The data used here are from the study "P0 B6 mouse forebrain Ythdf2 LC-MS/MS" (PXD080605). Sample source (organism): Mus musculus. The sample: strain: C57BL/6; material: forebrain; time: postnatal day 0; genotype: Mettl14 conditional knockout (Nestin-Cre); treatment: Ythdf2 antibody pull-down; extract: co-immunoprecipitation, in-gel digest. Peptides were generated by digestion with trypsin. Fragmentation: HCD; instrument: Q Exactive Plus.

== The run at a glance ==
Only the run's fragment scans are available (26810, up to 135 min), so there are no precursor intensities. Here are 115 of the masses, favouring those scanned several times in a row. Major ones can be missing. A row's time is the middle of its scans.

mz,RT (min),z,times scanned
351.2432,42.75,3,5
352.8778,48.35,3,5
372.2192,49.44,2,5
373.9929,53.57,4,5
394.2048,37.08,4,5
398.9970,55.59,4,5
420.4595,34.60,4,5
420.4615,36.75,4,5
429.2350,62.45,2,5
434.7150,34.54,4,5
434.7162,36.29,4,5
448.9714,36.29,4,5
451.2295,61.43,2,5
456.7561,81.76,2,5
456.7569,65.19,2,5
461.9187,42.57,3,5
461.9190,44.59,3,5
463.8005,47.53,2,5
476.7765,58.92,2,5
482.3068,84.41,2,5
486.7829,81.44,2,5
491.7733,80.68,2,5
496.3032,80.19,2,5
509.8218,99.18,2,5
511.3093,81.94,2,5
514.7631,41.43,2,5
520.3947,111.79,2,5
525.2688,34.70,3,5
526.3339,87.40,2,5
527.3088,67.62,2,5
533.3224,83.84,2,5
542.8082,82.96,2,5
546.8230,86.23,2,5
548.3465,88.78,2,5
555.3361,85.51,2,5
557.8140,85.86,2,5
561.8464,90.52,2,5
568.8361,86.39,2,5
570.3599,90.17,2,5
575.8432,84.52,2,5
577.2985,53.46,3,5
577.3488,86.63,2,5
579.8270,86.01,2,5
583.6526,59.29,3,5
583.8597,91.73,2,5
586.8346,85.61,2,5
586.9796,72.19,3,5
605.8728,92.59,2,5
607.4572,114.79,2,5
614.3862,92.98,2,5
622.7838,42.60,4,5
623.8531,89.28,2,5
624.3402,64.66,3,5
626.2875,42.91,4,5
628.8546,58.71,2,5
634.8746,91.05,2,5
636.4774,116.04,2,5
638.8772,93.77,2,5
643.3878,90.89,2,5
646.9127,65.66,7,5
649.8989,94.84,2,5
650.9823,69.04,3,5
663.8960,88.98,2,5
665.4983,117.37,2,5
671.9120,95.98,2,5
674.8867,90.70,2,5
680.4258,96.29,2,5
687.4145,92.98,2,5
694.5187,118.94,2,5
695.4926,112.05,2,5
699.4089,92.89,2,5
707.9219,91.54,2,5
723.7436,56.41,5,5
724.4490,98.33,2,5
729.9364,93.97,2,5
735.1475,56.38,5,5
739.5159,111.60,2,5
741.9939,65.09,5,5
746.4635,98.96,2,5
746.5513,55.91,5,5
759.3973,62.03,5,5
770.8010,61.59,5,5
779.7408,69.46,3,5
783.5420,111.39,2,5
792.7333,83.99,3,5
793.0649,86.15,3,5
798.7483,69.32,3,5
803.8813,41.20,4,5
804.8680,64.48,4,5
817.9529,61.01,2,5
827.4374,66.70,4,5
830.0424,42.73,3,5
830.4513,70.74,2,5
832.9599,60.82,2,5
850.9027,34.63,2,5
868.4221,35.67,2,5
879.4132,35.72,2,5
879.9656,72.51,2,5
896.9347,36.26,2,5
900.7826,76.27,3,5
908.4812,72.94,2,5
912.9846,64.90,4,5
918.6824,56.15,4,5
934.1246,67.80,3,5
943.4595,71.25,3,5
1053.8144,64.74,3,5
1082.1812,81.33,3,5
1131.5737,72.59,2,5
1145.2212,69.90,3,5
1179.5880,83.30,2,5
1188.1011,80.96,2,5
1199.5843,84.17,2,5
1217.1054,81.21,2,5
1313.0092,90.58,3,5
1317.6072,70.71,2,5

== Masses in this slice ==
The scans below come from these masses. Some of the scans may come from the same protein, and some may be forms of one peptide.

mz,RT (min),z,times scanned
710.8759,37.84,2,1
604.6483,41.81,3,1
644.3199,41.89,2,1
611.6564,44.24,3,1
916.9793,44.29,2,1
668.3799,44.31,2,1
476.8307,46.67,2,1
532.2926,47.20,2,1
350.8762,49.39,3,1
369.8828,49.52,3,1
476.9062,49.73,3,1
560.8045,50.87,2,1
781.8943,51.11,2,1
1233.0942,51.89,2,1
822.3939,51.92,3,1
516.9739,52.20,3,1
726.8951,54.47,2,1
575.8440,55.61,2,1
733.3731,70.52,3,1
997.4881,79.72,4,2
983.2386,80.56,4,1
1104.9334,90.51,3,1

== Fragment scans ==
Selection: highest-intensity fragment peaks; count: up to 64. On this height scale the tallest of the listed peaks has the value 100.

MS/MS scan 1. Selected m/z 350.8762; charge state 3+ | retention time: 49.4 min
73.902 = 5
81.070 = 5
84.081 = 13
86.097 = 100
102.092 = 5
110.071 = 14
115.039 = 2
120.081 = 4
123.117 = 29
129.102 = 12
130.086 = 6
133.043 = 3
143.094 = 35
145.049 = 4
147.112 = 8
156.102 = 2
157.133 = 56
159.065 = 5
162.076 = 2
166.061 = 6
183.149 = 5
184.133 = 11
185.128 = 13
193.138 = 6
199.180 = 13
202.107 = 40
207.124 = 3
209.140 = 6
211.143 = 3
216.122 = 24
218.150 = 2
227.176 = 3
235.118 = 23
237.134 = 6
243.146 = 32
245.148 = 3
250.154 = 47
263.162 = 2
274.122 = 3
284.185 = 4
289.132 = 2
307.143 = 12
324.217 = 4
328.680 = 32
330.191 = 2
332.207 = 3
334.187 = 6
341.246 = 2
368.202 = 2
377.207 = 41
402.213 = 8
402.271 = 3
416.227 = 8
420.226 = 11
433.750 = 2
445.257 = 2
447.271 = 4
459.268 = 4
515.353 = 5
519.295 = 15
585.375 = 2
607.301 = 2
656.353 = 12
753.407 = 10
Top candidate: ALLPHVLC(cam)K (firm, 99%)
Explained peaks:
y1: 147.11
y2: 307.14
y3: 420.23
y4: 519.30
y5: 656.35
y5²⁺: 328.68
y6: 753.41
y6²⁺: 377.21
y7²⁺: 433.75
b2: 185.13
y1-H2O: 129.10
y1-NH3: 130.09
y2-H2O: 289.13
y3-H2O: 402.21
a2: 157.13
internal LP-CO: 183.15
internal LL-CO: 199.18
internal PH-CO: 207.12
internal HV-CO: 209.14
internal LP: 211.14
internal LL: 227.18
internal PH: 235.12
internal HV: 237.13
internal LC(cam): 274.12
internal PHV: 334.19
internal LPHV: 447.27
internal PHVLC(cam): 607.30
imm K-NH3: 84.08
imm L/I: 86.10
imm H: 110.07
imm C(cam): 133.04

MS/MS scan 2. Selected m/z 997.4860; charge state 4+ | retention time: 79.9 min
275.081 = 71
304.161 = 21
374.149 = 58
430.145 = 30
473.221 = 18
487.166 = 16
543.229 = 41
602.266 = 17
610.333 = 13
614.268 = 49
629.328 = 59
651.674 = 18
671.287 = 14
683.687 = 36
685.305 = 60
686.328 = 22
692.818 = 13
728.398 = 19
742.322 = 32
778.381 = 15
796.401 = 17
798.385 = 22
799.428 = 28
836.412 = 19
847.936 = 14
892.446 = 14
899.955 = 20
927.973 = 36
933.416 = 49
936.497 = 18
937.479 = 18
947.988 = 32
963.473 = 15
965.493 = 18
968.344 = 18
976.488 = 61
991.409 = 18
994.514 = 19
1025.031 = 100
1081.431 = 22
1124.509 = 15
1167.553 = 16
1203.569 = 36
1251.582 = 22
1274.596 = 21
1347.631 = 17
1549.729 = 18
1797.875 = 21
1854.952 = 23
Top candidate: NC(cam)VVELNFGQKEEPFFPPPE(cam)EFVFIHAVPVEER (speculative, 20%) or NC(cam)VVELNFGQKEEPFFPPPEE(cam)FVFIHAVPVEER (speculative, 20%)
Explained peaks for the leading candidate:
y2: 304.16
y5: 629.33
y6: 728.40
y7: 799.43
y8: 936.50
y15: 1854.95
y15²⁺: 927.97
y16²⁺: 976.49
y17²⁺: 1025.03
y17³⁺: 683.69
b2: 275.08
b3: 374.15
b4: 473.22
b5: 602.27

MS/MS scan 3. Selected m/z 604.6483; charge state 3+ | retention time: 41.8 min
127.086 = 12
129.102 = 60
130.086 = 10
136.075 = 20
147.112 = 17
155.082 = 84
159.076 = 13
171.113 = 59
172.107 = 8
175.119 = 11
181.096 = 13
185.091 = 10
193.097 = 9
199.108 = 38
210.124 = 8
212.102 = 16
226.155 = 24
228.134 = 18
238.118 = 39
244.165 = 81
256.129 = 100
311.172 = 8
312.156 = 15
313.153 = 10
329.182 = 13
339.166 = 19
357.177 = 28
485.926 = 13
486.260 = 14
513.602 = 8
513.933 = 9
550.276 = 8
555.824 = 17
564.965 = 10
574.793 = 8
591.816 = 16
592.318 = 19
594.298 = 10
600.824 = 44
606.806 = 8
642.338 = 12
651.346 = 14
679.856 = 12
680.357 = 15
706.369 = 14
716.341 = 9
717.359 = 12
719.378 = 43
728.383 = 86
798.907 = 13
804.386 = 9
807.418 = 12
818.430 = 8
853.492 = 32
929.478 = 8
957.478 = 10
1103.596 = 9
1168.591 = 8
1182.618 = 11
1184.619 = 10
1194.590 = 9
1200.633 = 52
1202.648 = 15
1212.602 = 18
Top candidate: TPGTPGTPSYPRTPGTPK (firm, 99%)
Explained peaks:
y1: 147.11
y2: 244.17
y8: 853.49
y11: 1200.63
y11²⁺: 600.82
y12²⁺: 651.35
y13²⁺: 679.86
y14²⁺: 728.38
y16²⁺: 807.42
b2: 199.11
b3: 256.13
b4: 357.18
b12: 1212.60
b12²⁺: 606.81
y1-H2O: 129.10
y1-NH3: 130.09
y2-H2O: 226.16
y11-H2O: 1182.62
y11-H2O²⁺: 591.82
y12-H2O²⁺: 642.34
y14-H2O²⁺: 719.38
y16-NH3²⁺: 798.91
b2-H2O: 181.10
b3-H2O: 238.12
b4-H2O: 339.17
b12-H2O: 1194.59
a2: 171.11
a3: 228.13
a4: 329.18
internal PG-CO: 127.09
internal PG: 155.08
internal GT: 159.08
internal PS: 185.09
internal GTPG: 313.15
imm Y: 136.08
y11-H2O²⁺ 13C: 592.32
y13²⁺ 13C: 680.36

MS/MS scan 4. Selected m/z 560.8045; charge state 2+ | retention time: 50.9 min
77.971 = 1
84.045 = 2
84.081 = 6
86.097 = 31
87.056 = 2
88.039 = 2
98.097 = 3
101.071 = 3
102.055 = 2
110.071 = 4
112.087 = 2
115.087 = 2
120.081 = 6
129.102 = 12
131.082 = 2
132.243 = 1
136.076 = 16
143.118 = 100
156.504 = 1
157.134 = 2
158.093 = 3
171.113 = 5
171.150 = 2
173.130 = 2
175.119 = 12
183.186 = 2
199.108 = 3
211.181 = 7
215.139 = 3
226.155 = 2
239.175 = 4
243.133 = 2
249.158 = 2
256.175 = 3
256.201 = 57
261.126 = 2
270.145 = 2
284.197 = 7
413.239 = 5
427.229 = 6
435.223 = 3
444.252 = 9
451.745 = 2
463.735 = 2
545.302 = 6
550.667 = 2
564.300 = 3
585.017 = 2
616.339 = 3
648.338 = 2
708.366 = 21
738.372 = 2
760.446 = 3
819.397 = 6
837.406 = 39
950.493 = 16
Top candidate: (cam)-LLEYTPTAR (good, 85%)
Explained peaks:
y1: 175.12
y4: 444.25
y5: 545.30
y6: 708.37
y7: 837.41
y8: 950.49
b1: 171.11
b2: 284.20
b3: 413.24
y1-NH3: 158.09
y4-NH3: 427.23
y7-H2O: 819.40
a1: 143.12
a2: 256.20
internal TP: 199.11
internal LE-CO: 215.14
internal LE: 243.13
internal PTA: 270.15
imm E-H2O: 84.05
imm L/I: 86.10
imm E: 102.06
imm R-NH3: 112.09
imm Y: 136.08

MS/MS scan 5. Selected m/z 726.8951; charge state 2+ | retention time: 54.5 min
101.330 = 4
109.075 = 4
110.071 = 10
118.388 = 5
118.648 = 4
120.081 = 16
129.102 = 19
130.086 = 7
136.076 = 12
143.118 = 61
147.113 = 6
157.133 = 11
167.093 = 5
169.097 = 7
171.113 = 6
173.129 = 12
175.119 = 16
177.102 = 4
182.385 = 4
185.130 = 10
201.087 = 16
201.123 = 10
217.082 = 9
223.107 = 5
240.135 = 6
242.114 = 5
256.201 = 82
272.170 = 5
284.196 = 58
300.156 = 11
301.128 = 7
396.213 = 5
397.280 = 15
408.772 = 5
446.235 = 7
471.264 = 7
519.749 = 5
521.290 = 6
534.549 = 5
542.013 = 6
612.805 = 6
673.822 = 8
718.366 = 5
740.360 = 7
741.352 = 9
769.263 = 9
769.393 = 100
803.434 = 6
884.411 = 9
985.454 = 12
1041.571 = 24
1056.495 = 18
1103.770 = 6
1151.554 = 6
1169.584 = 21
Top candidate: (cam)-LLLATDPGGSPAQR (good, 85%)
Explained peaks:
y1: 175.12
y4: 471.26
y8: 769.39
y9: 884.41
y10: 985.45
y11: 1056.50
y12: 1169.58
b1: 171.11
b2: 284.20
b3: 397.28
y11-H2O²⁺: 519.75
a1: 143.12
a2: 256.20
precursor-NH3²⁺: 718.37
internal LA-CO: 157.13
internal PA: 169.10
internal LA: 185.13
internal TD: 217.08
internal GSP: 242.11

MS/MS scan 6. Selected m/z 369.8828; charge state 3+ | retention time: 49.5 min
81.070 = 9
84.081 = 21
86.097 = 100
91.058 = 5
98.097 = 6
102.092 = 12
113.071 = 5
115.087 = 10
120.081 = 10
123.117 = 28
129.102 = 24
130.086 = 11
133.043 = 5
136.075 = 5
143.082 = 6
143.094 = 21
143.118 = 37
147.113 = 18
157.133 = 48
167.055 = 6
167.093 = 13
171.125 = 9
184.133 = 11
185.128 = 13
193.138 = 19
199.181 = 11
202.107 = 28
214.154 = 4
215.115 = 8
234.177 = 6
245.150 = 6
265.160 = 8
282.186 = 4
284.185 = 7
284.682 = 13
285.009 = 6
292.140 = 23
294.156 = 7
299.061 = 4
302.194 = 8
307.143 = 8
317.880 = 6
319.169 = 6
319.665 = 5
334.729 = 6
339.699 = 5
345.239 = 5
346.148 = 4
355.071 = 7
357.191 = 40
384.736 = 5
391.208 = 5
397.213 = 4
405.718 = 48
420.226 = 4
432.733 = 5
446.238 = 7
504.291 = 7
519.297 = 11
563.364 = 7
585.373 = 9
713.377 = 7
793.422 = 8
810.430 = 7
Compared with scan 1, the neutral mass is about 57.02 Da heavier. Recurring here: scan 1's b2, y1, y2, y3 and y4. Moved by the same mass, divided by the ion's charge: that scan's y5 to 713.38, y5²⁺ to 357.19, y6 to 810.43, y6²⁺ to 405.72.
Top candidate: ALLPH(cam)VLC(cam)K (good, 90%)
Explained peaks:
y1: 147.11
y2: 307.14
y3: 420.23
y4: 519.30
y5: 713.38
y5²⁺: 357.19
y6: 810.43
y6²⁺: 405.72
b2: 185.13
y1-H2O: 129.10
y1-NH3: 130.09
y3-NH3²⁺: 202.11
a2: 157.13
internal PH(cam): 292.14
internal H(cam)V: 294.16
internal PH(cam)V: 391.21
internal LPH(cam)V: 504.29
imm K-NH3: 84.08
imm L/I: 86.10
imm C(cam): 133.04

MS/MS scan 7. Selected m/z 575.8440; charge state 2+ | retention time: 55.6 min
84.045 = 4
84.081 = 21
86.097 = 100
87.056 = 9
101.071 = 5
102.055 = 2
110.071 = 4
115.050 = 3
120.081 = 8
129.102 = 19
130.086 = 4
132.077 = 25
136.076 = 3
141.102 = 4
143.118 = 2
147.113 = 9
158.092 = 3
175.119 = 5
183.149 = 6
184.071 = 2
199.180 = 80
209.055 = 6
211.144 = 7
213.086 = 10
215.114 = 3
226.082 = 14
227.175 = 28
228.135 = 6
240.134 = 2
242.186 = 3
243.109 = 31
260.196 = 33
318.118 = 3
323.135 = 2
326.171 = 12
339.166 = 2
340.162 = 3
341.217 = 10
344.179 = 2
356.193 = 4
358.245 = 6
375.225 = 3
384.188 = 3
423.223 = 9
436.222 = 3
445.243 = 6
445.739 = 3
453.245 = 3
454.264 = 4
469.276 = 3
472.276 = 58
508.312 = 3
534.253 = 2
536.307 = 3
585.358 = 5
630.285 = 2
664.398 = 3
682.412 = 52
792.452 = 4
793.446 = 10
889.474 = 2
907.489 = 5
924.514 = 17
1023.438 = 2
Top candidate: LINQPLPDLK (firm, 99%)
Explained peaks:
y1: 147.11
y2: 260.20
y3: 375.23
y4: 472.28
y5: 585.36
y6: 682.41
y8: 924.51
b2: 227.18
b3: 341.22
b4: 469.28
y1-H2O: 129.10
y1-NH3: 130.09
y2-H2O: 242.19
y4-H2O: 454.26
y6-H2O: 664.40
y7-NH3: 793.45
y8-NH3: 907.49
a2: 199.18
internal PL-CO: 183.15
internal PL: 211.14
internal PD: 213.09
internal NQ-CO: 215.11
internal IN: 228.14
internal NQ: 243.11
internal LPD: 326.17
internal NQP: 340.16
internal INQ: 356.19
internal PLPD: 423.22
internal INQP: 453.25
internal PLPDL: 536.31
imm Q-NH3: 84.05
imm K-NH3: 84.08
imm L/I: 86.10
imm N: 87.06
imm Q: 101.07

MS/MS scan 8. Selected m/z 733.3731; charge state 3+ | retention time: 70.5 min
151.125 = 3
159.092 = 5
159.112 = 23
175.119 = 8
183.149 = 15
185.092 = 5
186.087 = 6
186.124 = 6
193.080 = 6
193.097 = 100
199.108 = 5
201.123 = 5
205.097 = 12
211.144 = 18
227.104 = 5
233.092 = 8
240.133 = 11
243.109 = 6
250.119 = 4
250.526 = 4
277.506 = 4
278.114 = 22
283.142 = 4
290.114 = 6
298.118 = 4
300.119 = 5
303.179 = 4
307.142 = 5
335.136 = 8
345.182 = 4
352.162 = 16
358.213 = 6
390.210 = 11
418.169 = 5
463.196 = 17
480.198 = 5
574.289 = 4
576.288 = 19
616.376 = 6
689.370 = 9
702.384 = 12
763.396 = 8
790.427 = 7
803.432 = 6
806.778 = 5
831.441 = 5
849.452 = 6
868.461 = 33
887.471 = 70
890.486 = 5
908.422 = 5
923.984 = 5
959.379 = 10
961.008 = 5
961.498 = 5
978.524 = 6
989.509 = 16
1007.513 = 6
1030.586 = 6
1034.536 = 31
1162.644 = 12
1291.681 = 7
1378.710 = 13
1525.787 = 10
Top candidate: (cam)-YGGQPLFSEKFPTLWSGAR (good, 85%)
Explained peaks:
y1: 175.12
y3: 303.18
y4: 390.21
y5: 576.29
y6: 689.37
y7: 790.43
y8: 887.47
y9: 1034.54
y10: 1162.64
y11: 1291.68
y12: 1378.71
y13: 1525.79
y13²⁺: 763.40
y15²⁺: 868.46
y17²⁺: 961.01
y18²⁺: 989.51
b2: 278.11
b3: 335.14
b4: 463.20
y16-NH3²⁺: 923.98
a1: 193.10
a2: 250.12
a3: 307.14
internal PL-CO: 183.15
internal GQ: 186.09
internal PT: 199.11
internal PL: 211.14
internal GGQ: 243.11
internal GQP: 283.14
internal PLF: 358.21
internal PLFSE: 574.29
internal PLFSEK: 702.38
imm W: 159.09

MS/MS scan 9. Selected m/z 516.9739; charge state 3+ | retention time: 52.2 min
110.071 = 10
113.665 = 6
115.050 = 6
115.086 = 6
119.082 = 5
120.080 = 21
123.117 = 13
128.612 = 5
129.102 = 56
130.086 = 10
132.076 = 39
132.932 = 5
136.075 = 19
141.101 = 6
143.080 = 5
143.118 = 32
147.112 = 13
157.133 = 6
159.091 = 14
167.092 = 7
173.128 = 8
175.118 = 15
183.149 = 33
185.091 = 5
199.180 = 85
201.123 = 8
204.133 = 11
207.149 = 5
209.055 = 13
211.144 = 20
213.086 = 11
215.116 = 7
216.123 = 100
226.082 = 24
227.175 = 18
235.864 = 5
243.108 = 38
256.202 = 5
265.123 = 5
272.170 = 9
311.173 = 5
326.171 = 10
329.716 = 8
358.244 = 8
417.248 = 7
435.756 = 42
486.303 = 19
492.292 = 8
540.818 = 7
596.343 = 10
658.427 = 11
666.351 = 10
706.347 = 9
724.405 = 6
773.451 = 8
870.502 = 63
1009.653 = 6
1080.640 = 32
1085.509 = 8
Relative to scan 7, this peptide measures about 398.23 Da heavier. Recurring here: that scan's b2 and y1. Moved by the same mass: that scan's y2 to 658.43 (y5 here), y3 to 773.45 (y6 here), y4 to 870.50 (y7 here), y6 to 1080.64 (y9 here).
Top candidate: LINQPLPDLK(cam)NVK (tentative, 50%)
Explained peaks:
y1: 147.11
y5: 658.43
y5²⁺: 329.72
y6: 773.45
y7: 870.50
y7²⁺: 435.76
y8²⁺: 492.29
y9: 1080.64
y9²⁺: 540.82
b2: 227.18
y1-H2O: 129.10
y1-NH3: 130.09
y10-NH3²⁺: 596.34
a2: 199.18
internal LPD: 326.17

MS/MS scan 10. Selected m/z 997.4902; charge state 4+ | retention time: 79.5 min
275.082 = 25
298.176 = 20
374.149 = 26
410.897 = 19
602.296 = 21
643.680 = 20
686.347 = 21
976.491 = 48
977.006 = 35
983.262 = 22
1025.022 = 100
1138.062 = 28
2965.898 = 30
Top candidate: NC(cam)VVELNFGQKEEPFFPPPEEFVFIHAVPVE(cam)ER (speculative, 20%) or NC(cam)VVELNFGQKEEPFFPPPEEFVFIHAVPVEE(cam)R (speculative, 20%)
Explained peaks for the leading candidate:
y5: 686.35
y16²⁺: 976.49
y17²⁺: 1025.02
b2: 275.08
b3: 374.15

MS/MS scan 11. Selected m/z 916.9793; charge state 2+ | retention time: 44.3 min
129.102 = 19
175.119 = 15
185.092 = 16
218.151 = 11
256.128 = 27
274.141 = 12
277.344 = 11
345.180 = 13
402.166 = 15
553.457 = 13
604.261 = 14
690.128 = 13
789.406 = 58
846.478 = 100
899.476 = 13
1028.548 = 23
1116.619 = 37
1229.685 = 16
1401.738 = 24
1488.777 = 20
Top candidate: TTAASGDLAQAPGAFKQAK (good, 90%)
Explained peaks:
y2: 218.15
y8: 846.48
y11: 1116.62
y12: 1229.69
y14: 1401.74
y15: 1488.78
b3: 274.14
b4: 345.18
b7: 604.26
y1-H2O: 129.10
y10-NH3: 1028.55
b2-H2O: 185.09
b3-H2O: 256.13

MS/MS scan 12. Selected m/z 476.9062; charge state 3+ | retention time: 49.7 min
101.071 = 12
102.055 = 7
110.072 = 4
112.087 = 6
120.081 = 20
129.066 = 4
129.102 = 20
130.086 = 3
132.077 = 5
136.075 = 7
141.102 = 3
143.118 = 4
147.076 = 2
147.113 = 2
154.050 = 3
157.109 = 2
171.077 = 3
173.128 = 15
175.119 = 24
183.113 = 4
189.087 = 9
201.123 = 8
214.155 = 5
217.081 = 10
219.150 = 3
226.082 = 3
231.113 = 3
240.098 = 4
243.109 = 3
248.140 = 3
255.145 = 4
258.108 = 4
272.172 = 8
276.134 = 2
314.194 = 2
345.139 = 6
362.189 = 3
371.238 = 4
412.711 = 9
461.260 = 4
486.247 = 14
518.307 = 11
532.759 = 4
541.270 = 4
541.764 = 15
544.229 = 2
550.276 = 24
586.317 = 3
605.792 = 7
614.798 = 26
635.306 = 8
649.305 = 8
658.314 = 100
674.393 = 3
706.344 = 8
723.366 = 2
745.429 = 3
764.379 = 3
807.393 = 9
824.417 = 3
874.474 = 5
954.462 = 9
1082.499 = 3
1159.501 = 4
Top candidate: ISEQFSAM(cam)FRR (fair, 70%)
Explained peaks:
y1: 175.12
y6: 824.42
y6²⁺: 412.71
y7²⁺: 486.25
y8²⁺: 550.28
y9²⁺: 614.80
y10²⁺: 658.31
b2: 201.12
y1-H2O: 157.11
y2-NH3: 314.19
y3-NH3: 461.26
y6-NH3: 807.39
y7-NH3: 954.46
y8-H2O²⁺: 541.27
y8-NH3²⁺: 541.76
y9-H2O²⁺: 605.79
y10-H2O²⁺: 649.31
b2-H2O: 183.11
a2: 173.13
internal SE-CO: 189.09
internal SE: 217.08
internal EQ-H2O: 240.10
internal QF-CO: 248.14
internal EQ: 258.11
internal QF: 276.13
internal SEQ: 345.14
imm Q: 101.07
imm E: 102.06
imm R-NH3: 112.09
imm F: 120.08

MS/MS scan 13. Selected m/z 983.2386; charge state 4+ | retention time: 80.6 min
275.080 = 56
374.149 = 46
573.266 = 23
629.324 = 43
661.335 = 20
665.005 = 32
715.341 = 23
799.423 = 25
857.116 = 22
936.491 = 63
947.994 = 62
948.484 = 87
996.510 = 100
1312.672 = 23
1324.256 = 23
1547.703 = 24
Top candidate: NC(cam)VVELNFGQKEEPFFPPPEEFVFIHAVPVEER (good, 90%)
Explained peaks:
y5: 629.32
y7: 799.42
y8: 936.49
y16²⁺: 947.99
y17²⁺: 996.51
b2: 275.08
b3: 374.15
b6: 715.34
b13: 1547.70

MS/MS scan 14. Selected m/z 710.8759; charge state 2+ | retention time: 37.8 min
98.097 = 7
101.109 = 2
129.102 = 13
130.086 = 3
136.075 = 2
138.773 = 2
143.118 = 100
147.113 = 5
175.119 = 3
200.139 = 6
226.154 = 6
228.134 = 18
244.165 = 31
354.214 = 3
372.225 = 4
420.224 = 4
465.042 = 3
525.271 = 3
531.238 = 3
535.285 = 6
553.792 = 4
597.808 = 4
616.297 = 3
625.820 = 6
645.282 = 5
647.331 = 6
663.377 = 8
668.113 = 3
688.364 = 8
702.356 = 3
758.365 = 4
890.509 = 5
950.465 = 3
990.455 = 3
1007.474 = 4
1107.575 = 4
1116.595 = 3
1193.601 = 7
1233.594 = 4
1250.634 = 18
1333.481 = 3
Top candidate: (cam)-IGSTDNIKYQPK (good, 90%)
Explained peaks:
y1: 147.11
y2: 244.17
y3: 372.23
y4: 535.29
y5: 663.38
y7: 890.51
y9²⁺: 553.79
y10: 1193.60
y11: 1250.63
y11²⁺: 625.82
b2: 228.13
b5: 531.24
b6: 645.28
b7: 758.37
b9²⁺: 525.27
y1-H2O: 129.10
y1-NH3: 130.09
y2-H2O: 226.15
y3-H2O: 354.21
y11-NH3: 1233.59
a1: 143.12
a2: 200.14
precursor-NH3²⁺: 702.36
internal KYQ: 420.22
imm Y: 136.08

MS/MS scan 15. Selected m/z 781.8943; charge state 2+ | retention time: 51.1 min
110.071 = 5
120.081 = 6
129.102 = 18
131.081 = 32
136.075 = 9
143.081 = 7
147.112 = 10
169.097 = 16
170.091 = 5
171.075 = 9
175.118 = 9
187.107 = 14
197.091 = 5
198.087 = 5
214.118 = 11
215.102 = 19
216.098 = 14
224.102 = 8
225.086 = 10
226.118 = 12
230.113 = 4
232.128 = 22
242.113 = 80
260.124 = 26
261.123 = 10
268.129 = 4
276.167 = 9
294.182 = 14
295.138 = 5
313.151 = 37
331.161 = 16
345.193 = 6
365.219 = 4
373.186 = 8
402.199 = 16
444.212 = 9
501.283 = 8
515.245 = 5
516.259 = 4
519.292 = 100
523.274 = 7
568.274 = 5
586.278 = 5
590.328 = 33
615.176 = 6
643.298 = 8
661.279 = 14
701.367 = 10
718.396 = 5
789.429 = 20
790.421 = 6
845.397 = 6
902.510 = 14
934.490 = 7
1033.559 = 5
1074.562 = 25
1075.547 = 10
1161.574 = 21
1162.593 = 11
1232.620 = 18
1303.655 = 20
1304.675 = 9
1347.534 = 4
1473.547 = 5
Top candidate: (cam)-TTAASGDLAQAPGAFK (fair, 75%)
Explained peaks:
y1: 147.11
y2: 294.18
y3: 365.22
y5: 519.29
y6: 590.33
y7: 718.40
y8: 789.43
y9: 902.51
y11: 1074.56
y12: 1161.57
y13: 1232.62
y14: 1303.66
b2: 260.12
b3: 331.16
b4: 402.20
b7: 661.28
b9: 845.40
y1-H2O: 129.10
y7-NH3: 701.37
b2-H2O: 242.11
b3-H2O: 313.15
a1: 131.08
a2: 232.13
internal AA: 143.08
internal AP: 169.10
internal ASG-H2O: 198.09
internal ASG: 216.10
internal APG: 226.12
internal AAS: 230.11
internal PGAF: 373.19
imm F: 120.08

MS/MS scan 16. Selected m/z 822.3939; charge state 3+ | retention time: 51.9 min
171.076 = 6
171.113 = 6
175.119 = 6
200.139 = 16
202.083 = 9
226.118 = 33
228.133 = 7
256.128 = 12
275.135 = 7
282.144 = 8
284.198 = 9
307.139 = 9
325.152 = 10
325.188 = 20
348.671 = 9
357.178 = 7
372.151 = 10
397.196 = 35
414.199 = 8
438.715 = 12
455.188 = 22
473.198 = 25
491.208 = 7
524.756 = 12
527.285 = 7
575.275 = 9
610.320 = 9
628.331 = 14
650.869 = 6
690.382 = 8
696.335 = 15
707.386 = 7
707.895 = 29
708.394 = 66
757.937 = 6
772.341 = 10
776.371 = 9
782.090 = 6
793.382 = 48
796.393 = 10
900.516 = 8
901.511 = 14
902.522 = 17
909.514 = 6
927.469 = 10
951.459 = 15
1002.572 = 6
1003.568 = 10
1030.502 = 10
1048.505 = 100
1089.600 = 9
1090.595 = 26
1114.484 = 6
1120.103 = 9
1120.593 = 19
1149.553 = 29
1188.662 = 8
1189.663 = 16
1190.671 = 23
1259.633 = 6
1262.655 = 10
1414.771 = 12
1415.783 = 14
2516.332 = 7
Top candidate: (cam)-SGTSTPTTPGSTAITPGTPPSYSSR (speculative, 35%)
Explained peaks:
y1: 175.12
y6: 696.34
y6²⁺: 348.67
y7: 793.38
y7²⁺: 397.20
y9: 951.46
y10: 1048.51
y10²⁺: 524.76
y11: 1149.55
y11²⁺: 575.28
y12: 1262.66
b2: 202.08
b5: 491.21
y8-H2O²⁺: 438.72
y10-H2O: 1030.50
b4-H2O: 372.15
b5-H2O: 473.20
b8-H2O: 772.34
b12-H2O: 1114.48
a3: 275.14
internal TPG: 256.13
internal PPS: 282.14
internal TTPG: 357.18
internal PGSTA: 414.20
internal PGSTAI: 527.29

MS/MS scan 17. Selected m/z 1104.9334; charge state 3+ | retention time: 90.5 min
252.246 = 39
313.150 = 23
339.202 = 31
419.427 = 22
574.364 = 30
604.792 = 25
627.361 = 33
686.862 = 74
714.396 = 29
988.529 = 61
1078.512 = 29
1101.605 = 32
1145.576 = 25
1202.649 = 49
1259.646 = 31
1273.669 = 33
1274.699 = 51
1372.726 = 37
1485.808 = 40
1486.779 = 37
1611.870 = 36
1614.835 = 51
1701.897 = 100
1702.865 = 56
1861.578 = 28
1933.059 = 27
Top candidate: no reliable match

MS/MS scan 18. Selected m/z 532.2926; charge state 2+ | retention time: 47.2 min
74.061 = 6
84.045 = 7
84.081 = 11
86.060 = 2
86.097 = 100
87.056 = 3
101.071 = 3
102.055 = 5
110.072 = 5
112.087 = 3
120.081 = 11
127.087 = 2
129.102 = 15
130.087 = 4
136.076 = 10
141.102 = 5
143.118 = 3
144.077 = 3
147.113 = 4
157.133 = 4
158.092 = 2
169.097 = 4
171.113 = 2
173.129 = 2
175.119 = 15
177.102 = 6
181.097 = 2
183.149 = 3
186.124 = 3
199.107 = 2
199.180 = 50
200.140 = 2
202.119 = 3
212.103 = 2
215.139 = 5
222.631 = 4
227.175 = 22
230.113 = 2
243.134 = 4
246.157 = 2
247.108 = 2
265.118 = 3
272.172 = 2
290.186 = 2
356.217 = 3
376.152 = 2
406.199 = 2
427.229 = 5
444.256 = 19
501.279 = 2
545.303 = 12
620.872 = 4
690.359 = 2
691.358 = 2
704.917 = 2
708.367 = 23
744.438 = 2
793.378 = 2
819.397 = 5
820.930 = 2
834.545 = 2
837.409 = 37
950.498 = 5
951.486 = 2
Relative to scan 4, this peptide measures about 57.02 Da lighter. Recurring here: that scan's y1, y4, y5, y6, y7 and y8. Shifted by that mass: that scan's b2 to 227.18, b3 to 356.22.
Top candidate: LLEYTPTAR (firm, 99%)
Explained peaks:
y1: 175.12
y2: 246.16
y4: 444.26
y4²⁺: 222.63
y5: 545.30
y6: 708.37
y7: 837.41
y8: 950.50
b2: 227.18
b3: 356.22
y1-NH3: 158.09
y4-NH3: 427.23
y6-H2O: 690.36
y7-H2O: 819.40
a2: 199.18
internal TP-CO: 171.11
internal TP-H2O: 181.10
internal TP: 199.11
internal LE-CO: 215.14
internal LE: 243.13
internal YT-H2O: 247.11
internal YT: 265.12
internal LEY: 406.20
imm T: 74.06
imm E-H2O: 84.05
imm L/I: 86.10
imm E: 102.06
imm R-NH3: 112.09
imm Y: 136.08

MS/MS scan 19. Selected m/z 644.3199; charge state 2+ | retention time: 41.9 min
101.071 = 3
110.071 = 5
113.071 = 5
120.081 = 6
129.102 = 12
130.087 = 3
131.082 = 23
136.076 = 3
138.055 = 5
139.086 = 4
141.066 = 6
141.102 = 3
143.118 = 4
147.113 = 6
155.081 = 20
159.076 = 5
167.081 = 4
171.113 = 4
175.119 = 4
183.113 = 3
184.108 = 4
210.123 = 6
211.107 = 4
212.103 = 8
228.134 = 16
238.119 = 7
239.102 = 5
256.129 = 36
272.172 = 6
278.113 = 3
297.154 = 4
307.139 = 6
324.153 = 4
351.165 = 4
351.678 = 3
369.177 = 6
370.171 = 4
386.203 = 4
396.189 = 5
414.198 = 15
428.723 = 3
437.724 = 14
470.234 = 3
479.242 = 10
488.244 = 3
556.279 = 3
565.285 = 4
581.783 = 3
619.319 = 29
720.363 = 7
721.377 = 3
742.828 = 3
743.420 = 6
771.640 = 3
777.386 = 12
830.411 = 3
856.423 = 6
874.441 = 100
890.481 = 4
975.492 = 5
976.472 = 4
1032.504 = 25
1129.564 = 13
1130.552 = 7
Top candidate: (cam)-TPGTPGTPSYPR (fair, 80%)
Explained peaks:
y1: 175.12
y2: 272.17
y5: 619.32
y6: 720.36
y7: 777.39
y8: 874.44
y8²⁺: 437.72
y9: 975.49
y9²⁺: 488.24
y10: 1032.50
y11: 1129.56
y11²⁺: 565.29
b1: 159.08
b2: 256.13
b4: 414.20
y6-H2O²⁺: 351.68
y8-H2O: 856.42
y8-H2O²⁺: 428.72
y9-H2O²⁺: 479.24
y11-H2O²⁺: 556.28
b2-H2O: 238.12
b4-H2O: 396.19
a1: 131.08
a2: 228.13
a4: 386.20
internal PG: 155.08
imm Y: 136.08

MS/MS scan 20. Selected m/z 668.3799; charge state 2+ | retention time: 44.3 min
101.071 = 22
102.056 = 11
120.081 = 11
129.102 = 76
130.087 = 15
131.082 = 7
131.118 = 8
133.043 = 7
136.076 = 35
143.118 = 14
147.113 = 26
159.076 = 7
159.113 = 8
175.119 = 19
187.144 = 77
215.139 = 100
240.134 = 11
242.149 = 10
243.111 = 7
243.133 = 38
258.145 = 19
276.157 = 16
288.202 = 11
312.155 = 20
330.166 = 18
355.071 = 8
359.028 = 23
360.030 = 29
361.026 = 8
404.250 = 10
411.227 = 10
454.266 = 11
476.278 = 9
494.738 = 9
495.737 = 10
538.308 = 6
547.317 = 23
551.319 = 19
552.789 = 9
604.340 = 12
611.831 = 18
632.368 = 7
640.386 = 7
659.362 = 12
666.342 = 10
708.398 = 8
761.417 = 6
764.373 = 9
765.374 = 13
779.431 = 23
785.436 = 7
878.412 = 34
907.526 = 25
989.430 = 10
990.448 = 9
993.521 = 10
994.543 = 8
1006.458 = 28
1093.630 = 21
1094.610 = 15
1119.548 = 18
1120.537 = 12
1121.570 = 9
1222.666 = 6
Top candidate: IESVKLDFKEK (firm, 99%)
Explained peaks:
y1: 147.11
y2: 276.16
y3: 404.25
y4: 551.32
y5: 666.34
y6: 779.43
y7: 907.53
y7²⁺: 454.27
y9: 1093.63
y9²⁺: 547.32
y10: 1222.67
y10²⁺: 611.83
b2: 243.13
b3: 330.17
b7: 785.44
y1-H2O: 129.10
y1-NH3: 130.09
y2-H2O: 258.15
y6-H2O: 761.42
y9-H2O²⁺: 538.31
b3-H2O: 312.16
b4-H2O: 411.23
a2: 215.14
imm E: 102.06
imm F: 120.08

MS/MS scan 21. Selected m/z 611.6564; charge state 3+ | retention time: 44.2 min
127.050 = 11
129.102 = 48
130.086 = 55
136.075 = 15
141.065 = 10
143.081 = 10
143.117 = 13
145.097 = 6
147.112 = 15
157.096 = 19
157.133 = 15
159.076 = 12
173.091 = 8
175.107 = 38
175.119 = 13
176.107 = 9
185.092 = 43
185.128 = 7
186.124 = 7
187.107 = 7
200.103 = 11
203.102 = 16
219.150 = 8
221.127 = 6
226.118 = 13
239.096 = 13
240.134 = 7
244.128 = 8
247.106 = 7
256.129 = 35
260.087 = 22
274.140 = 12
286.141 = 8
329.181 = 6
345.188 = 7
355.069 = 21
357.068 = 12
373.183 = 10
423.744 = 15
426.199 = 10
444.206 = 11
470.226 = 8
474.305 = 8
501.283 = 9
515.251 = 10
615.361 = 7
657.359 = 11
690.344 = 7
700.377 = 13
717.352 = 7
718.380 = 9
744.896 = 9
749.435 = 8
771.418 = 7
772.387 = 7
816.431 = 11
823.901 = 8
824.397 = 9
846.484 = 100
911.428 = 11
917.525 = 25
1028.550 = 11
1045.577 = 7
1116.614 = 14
The same neutral mass as scan 11, at another charge and at about the same time. Shared peaks include scan 11's b3, y8 and y11.
Top candidate: TTAASGDLAQAPGAFKQAK (firm, 99%)
Explained peaks:
y1: 147.11
y4: 474.31
y7: 749.44
y8: 846.48
y8²⁺: 423.74
y9: 917.53
y10: 1045.58
y11: 1116.61
y12²⁺: 615.36
y15²⁺: 744.90
b2: 203.10
b3: 274.14
b8: 717.35
y1-H2O: 129.10
y1-NH3: 130.09
y3-NH3: 329.18
y10-NH3: 1028.55
y16-H2O²⁺: 771.42
b2-H2O: 185.09
b3-H2O: 256.13
a2: 175.11
internal AS-H2O: 141.07
internal AA: 143.08
internal TA-CO: 145.10
internal LA-CO: 157.13
internal AS: 159.08
internal TA: 173.09
internal LA: 185.13
internal AQ: 200.10
internal APG: 226.12
internal TAA: 244.13
internal SGD: 260.09
internal GDL: 286.14
internal PGAFK: 501.28

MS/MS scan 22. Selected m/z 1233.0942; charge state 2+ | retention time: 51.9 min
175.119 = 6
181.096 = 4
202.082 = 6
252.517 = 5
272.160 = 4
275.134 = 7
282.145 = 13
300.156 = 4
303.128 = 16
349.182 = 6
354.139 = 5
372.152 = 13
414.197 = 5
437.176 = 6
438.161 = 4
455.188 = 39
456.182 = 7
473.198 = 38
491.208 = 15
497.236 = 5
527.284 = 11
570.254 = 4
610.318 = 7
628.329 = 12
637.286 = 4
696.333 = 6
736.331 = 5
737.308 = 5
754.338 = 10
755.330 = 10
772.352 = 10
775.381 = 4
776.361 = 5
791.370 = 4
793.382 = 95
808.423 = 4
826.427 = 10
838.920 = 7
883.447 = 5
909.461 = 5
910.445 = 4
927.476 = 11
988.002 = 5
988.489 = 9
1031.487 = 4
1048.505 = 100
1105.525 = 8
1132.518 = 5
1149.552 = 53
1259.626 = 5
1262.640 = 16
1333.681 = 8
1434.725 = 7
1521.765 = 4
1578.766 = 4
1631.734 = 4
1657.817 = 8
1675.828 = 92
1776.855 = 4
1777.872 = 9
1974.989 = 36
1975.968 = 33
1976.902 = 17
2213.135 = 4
Top candidate: (cam)-SGTSTPTTPGSTAITPGTPPSYSSR (fair, 75%)
Explained peaks:
y1: 175.12
y3: 349.18
y6: 696.33
y7: 793.38
y10: 1048.51
y11: 1149.55
y12: 1262.64
y13: 1333.68
y14: 1434.73
y15: 1521.77
y16: 1578.77
y17: 1675.83
y18: 1776.86
y20: 1974.99
y20²⁺: 988.00
b2: 202.08
b3: 303.13
b5: 491.21
b12: 1132.52
y7-H2O: 775.38
y7-NH3: 776.36
y10-NH3: 1031.49
y17-H2O: 1657.82
b4-H2O: 372.15
b5-H2O: 473.20
b6-H2O: 570.25
b8-H2O: 772.35
a3: 275.13
internal PPS: 282.15
internal TPT: 300.16
internal PGSTA: 414.20
internal PGSTAI: 527.28
y18 13C: 1777.87

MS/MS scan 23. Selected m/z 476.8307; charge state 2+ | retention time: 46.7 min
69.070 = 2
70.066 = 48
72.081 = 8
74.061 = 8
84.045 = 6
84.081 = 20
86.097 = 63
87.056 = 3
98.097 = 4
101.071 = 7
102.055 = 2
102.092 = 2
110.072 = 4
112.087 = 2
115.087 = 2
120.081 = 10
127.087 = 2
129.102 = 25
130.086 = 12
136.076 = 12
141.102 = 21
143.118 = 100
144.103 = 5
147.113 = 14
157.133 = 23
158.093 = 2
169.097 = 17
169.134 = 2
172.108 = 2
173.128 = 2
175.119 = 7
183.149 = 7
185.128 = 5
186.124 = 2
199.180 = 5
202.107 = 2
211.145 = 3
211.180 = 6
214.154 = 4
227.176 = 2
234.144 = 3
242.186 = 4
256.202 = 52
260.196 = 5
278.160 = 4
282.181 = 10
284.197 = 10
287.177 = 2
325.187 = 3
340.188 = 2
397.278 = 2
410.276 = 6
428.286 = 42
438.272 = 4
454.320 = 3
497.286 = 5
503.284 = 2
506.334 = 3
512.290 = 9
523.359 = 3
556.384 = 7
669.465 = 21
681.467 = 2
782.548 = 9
Top candidate: (cam)-LILKPAIK (good, 90%)
Explained peaks:
y1: 147.11
y2: 260.20
y4: 428.29
y5: 556.38
y6: 669.47
y7: 782.55
b2: 284.20
b3: 397.28
y1-H2O: 129.10
y1-NH3: 130.09
y2-H2O: 242.19
y4-H2O: 410.28
a1: 143.12
a2: 256.20
internal PA-CO: 141.10
internal AI-CO: 157.13
internal PA: 169.10
internal AI: 185.13
internal IL-CO: 199.18
internal IL: 227.18
internal PAI: 282.18
imm P: 70.07
imm K-NH3: 84.08
imm L/I: 86.10

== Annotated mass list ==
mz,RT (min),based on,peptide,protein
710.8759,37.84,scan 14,(cam)-IGSTDNIKYQPK,Map2
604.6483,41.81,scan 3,TPGTPGTPSYPRTPGTPK,Map2
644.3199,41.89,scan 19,(cam)-TPGTPGTPSYPR (uncertain),"Map2, if the peptide is right"
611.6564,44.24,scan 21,TTAASGDLAQAPGAFKQAK,Map2
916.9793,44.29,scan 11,TTAASGDLAQAPGAFKQAK,Map2
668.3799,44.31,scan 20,IESVKLDFKEK,Map2
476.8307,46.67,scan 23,(cam)-LILKPAIK,Map2
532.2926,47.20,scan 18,LLEYTPTAR,Gsk3b
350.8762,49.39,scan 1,ALLPHVLC(cam)K,Hnrnpul2
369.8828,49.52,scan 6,ALLPH(cam)VLC(cam)K,Hnrnpul2
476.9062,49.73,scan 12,ISEQFSAM(cam)FRR (uncertain),"Tubb6, if the peptide is right"
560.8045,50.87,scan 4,(cam)-LLEYTPTAR,Gsk3b
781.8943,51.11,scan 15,(cam)-TTAASGDLAQAPGAFK (uncertain),"Map2, if the peptide is right"
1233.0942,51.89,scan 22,(cam)-SGTSTPTTPGSTAITPGTPPSYSSR (uncertain),"Map2, if the peptide is right"
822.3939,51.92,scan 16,(cam)-SGTSTPTTPGSTAITPGTPPSYSSR (only a guess),"Map2, if the peptide is right"
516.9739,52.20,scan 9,LINQPLPDLK(cam)NVK (uncertain),"Map2, if the peptide is right"
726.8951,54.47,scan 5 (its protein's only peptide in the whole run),(cam)-LLLATDPGGSPAQR,Atat1 (rests on one peptide)
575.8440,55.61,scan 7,LINQPLPDLK,Map2
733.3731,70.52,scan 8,(cam)-YGGQPLFSEKFPTLWSGAR,Hnrnpul2
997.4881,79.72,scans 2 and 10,NC(cam)VVELNFGQKEEPFFPPPEEFVFIHAVPVE(cam)ER (only a guess),"Hnrnpul2, if the peptide is right"
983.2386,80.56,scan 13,NC(cam)VVELNFGQKEEPFFPPPEEFVFIHAVPVEER,Hnrnpul2
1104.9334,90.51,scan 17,no label,-

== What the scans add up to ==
- Scans 1, 6, 8 and 13: 3 peptides of Heterogeneous nuclear ribonucleoprotein U-like protein 2 (Hnrnpul2, Q00PI9). These scans cover residues 262-280 and 396-437 of its 745 residues. Scans 2 and 10 may belong here too.
- Scans 3, 7, 11, 14, 20, 21 and 23: 6 peptides of Microtubule-associated protein 2 (Map2, P20357). These scans cover residues 1490-1497, 1511-1529, 1617-1634, 1663-1672, 1678-1689 and 1726-1736 of its 1828 residues. Scans 9, 15, 16, 19 and 22 may belong here too.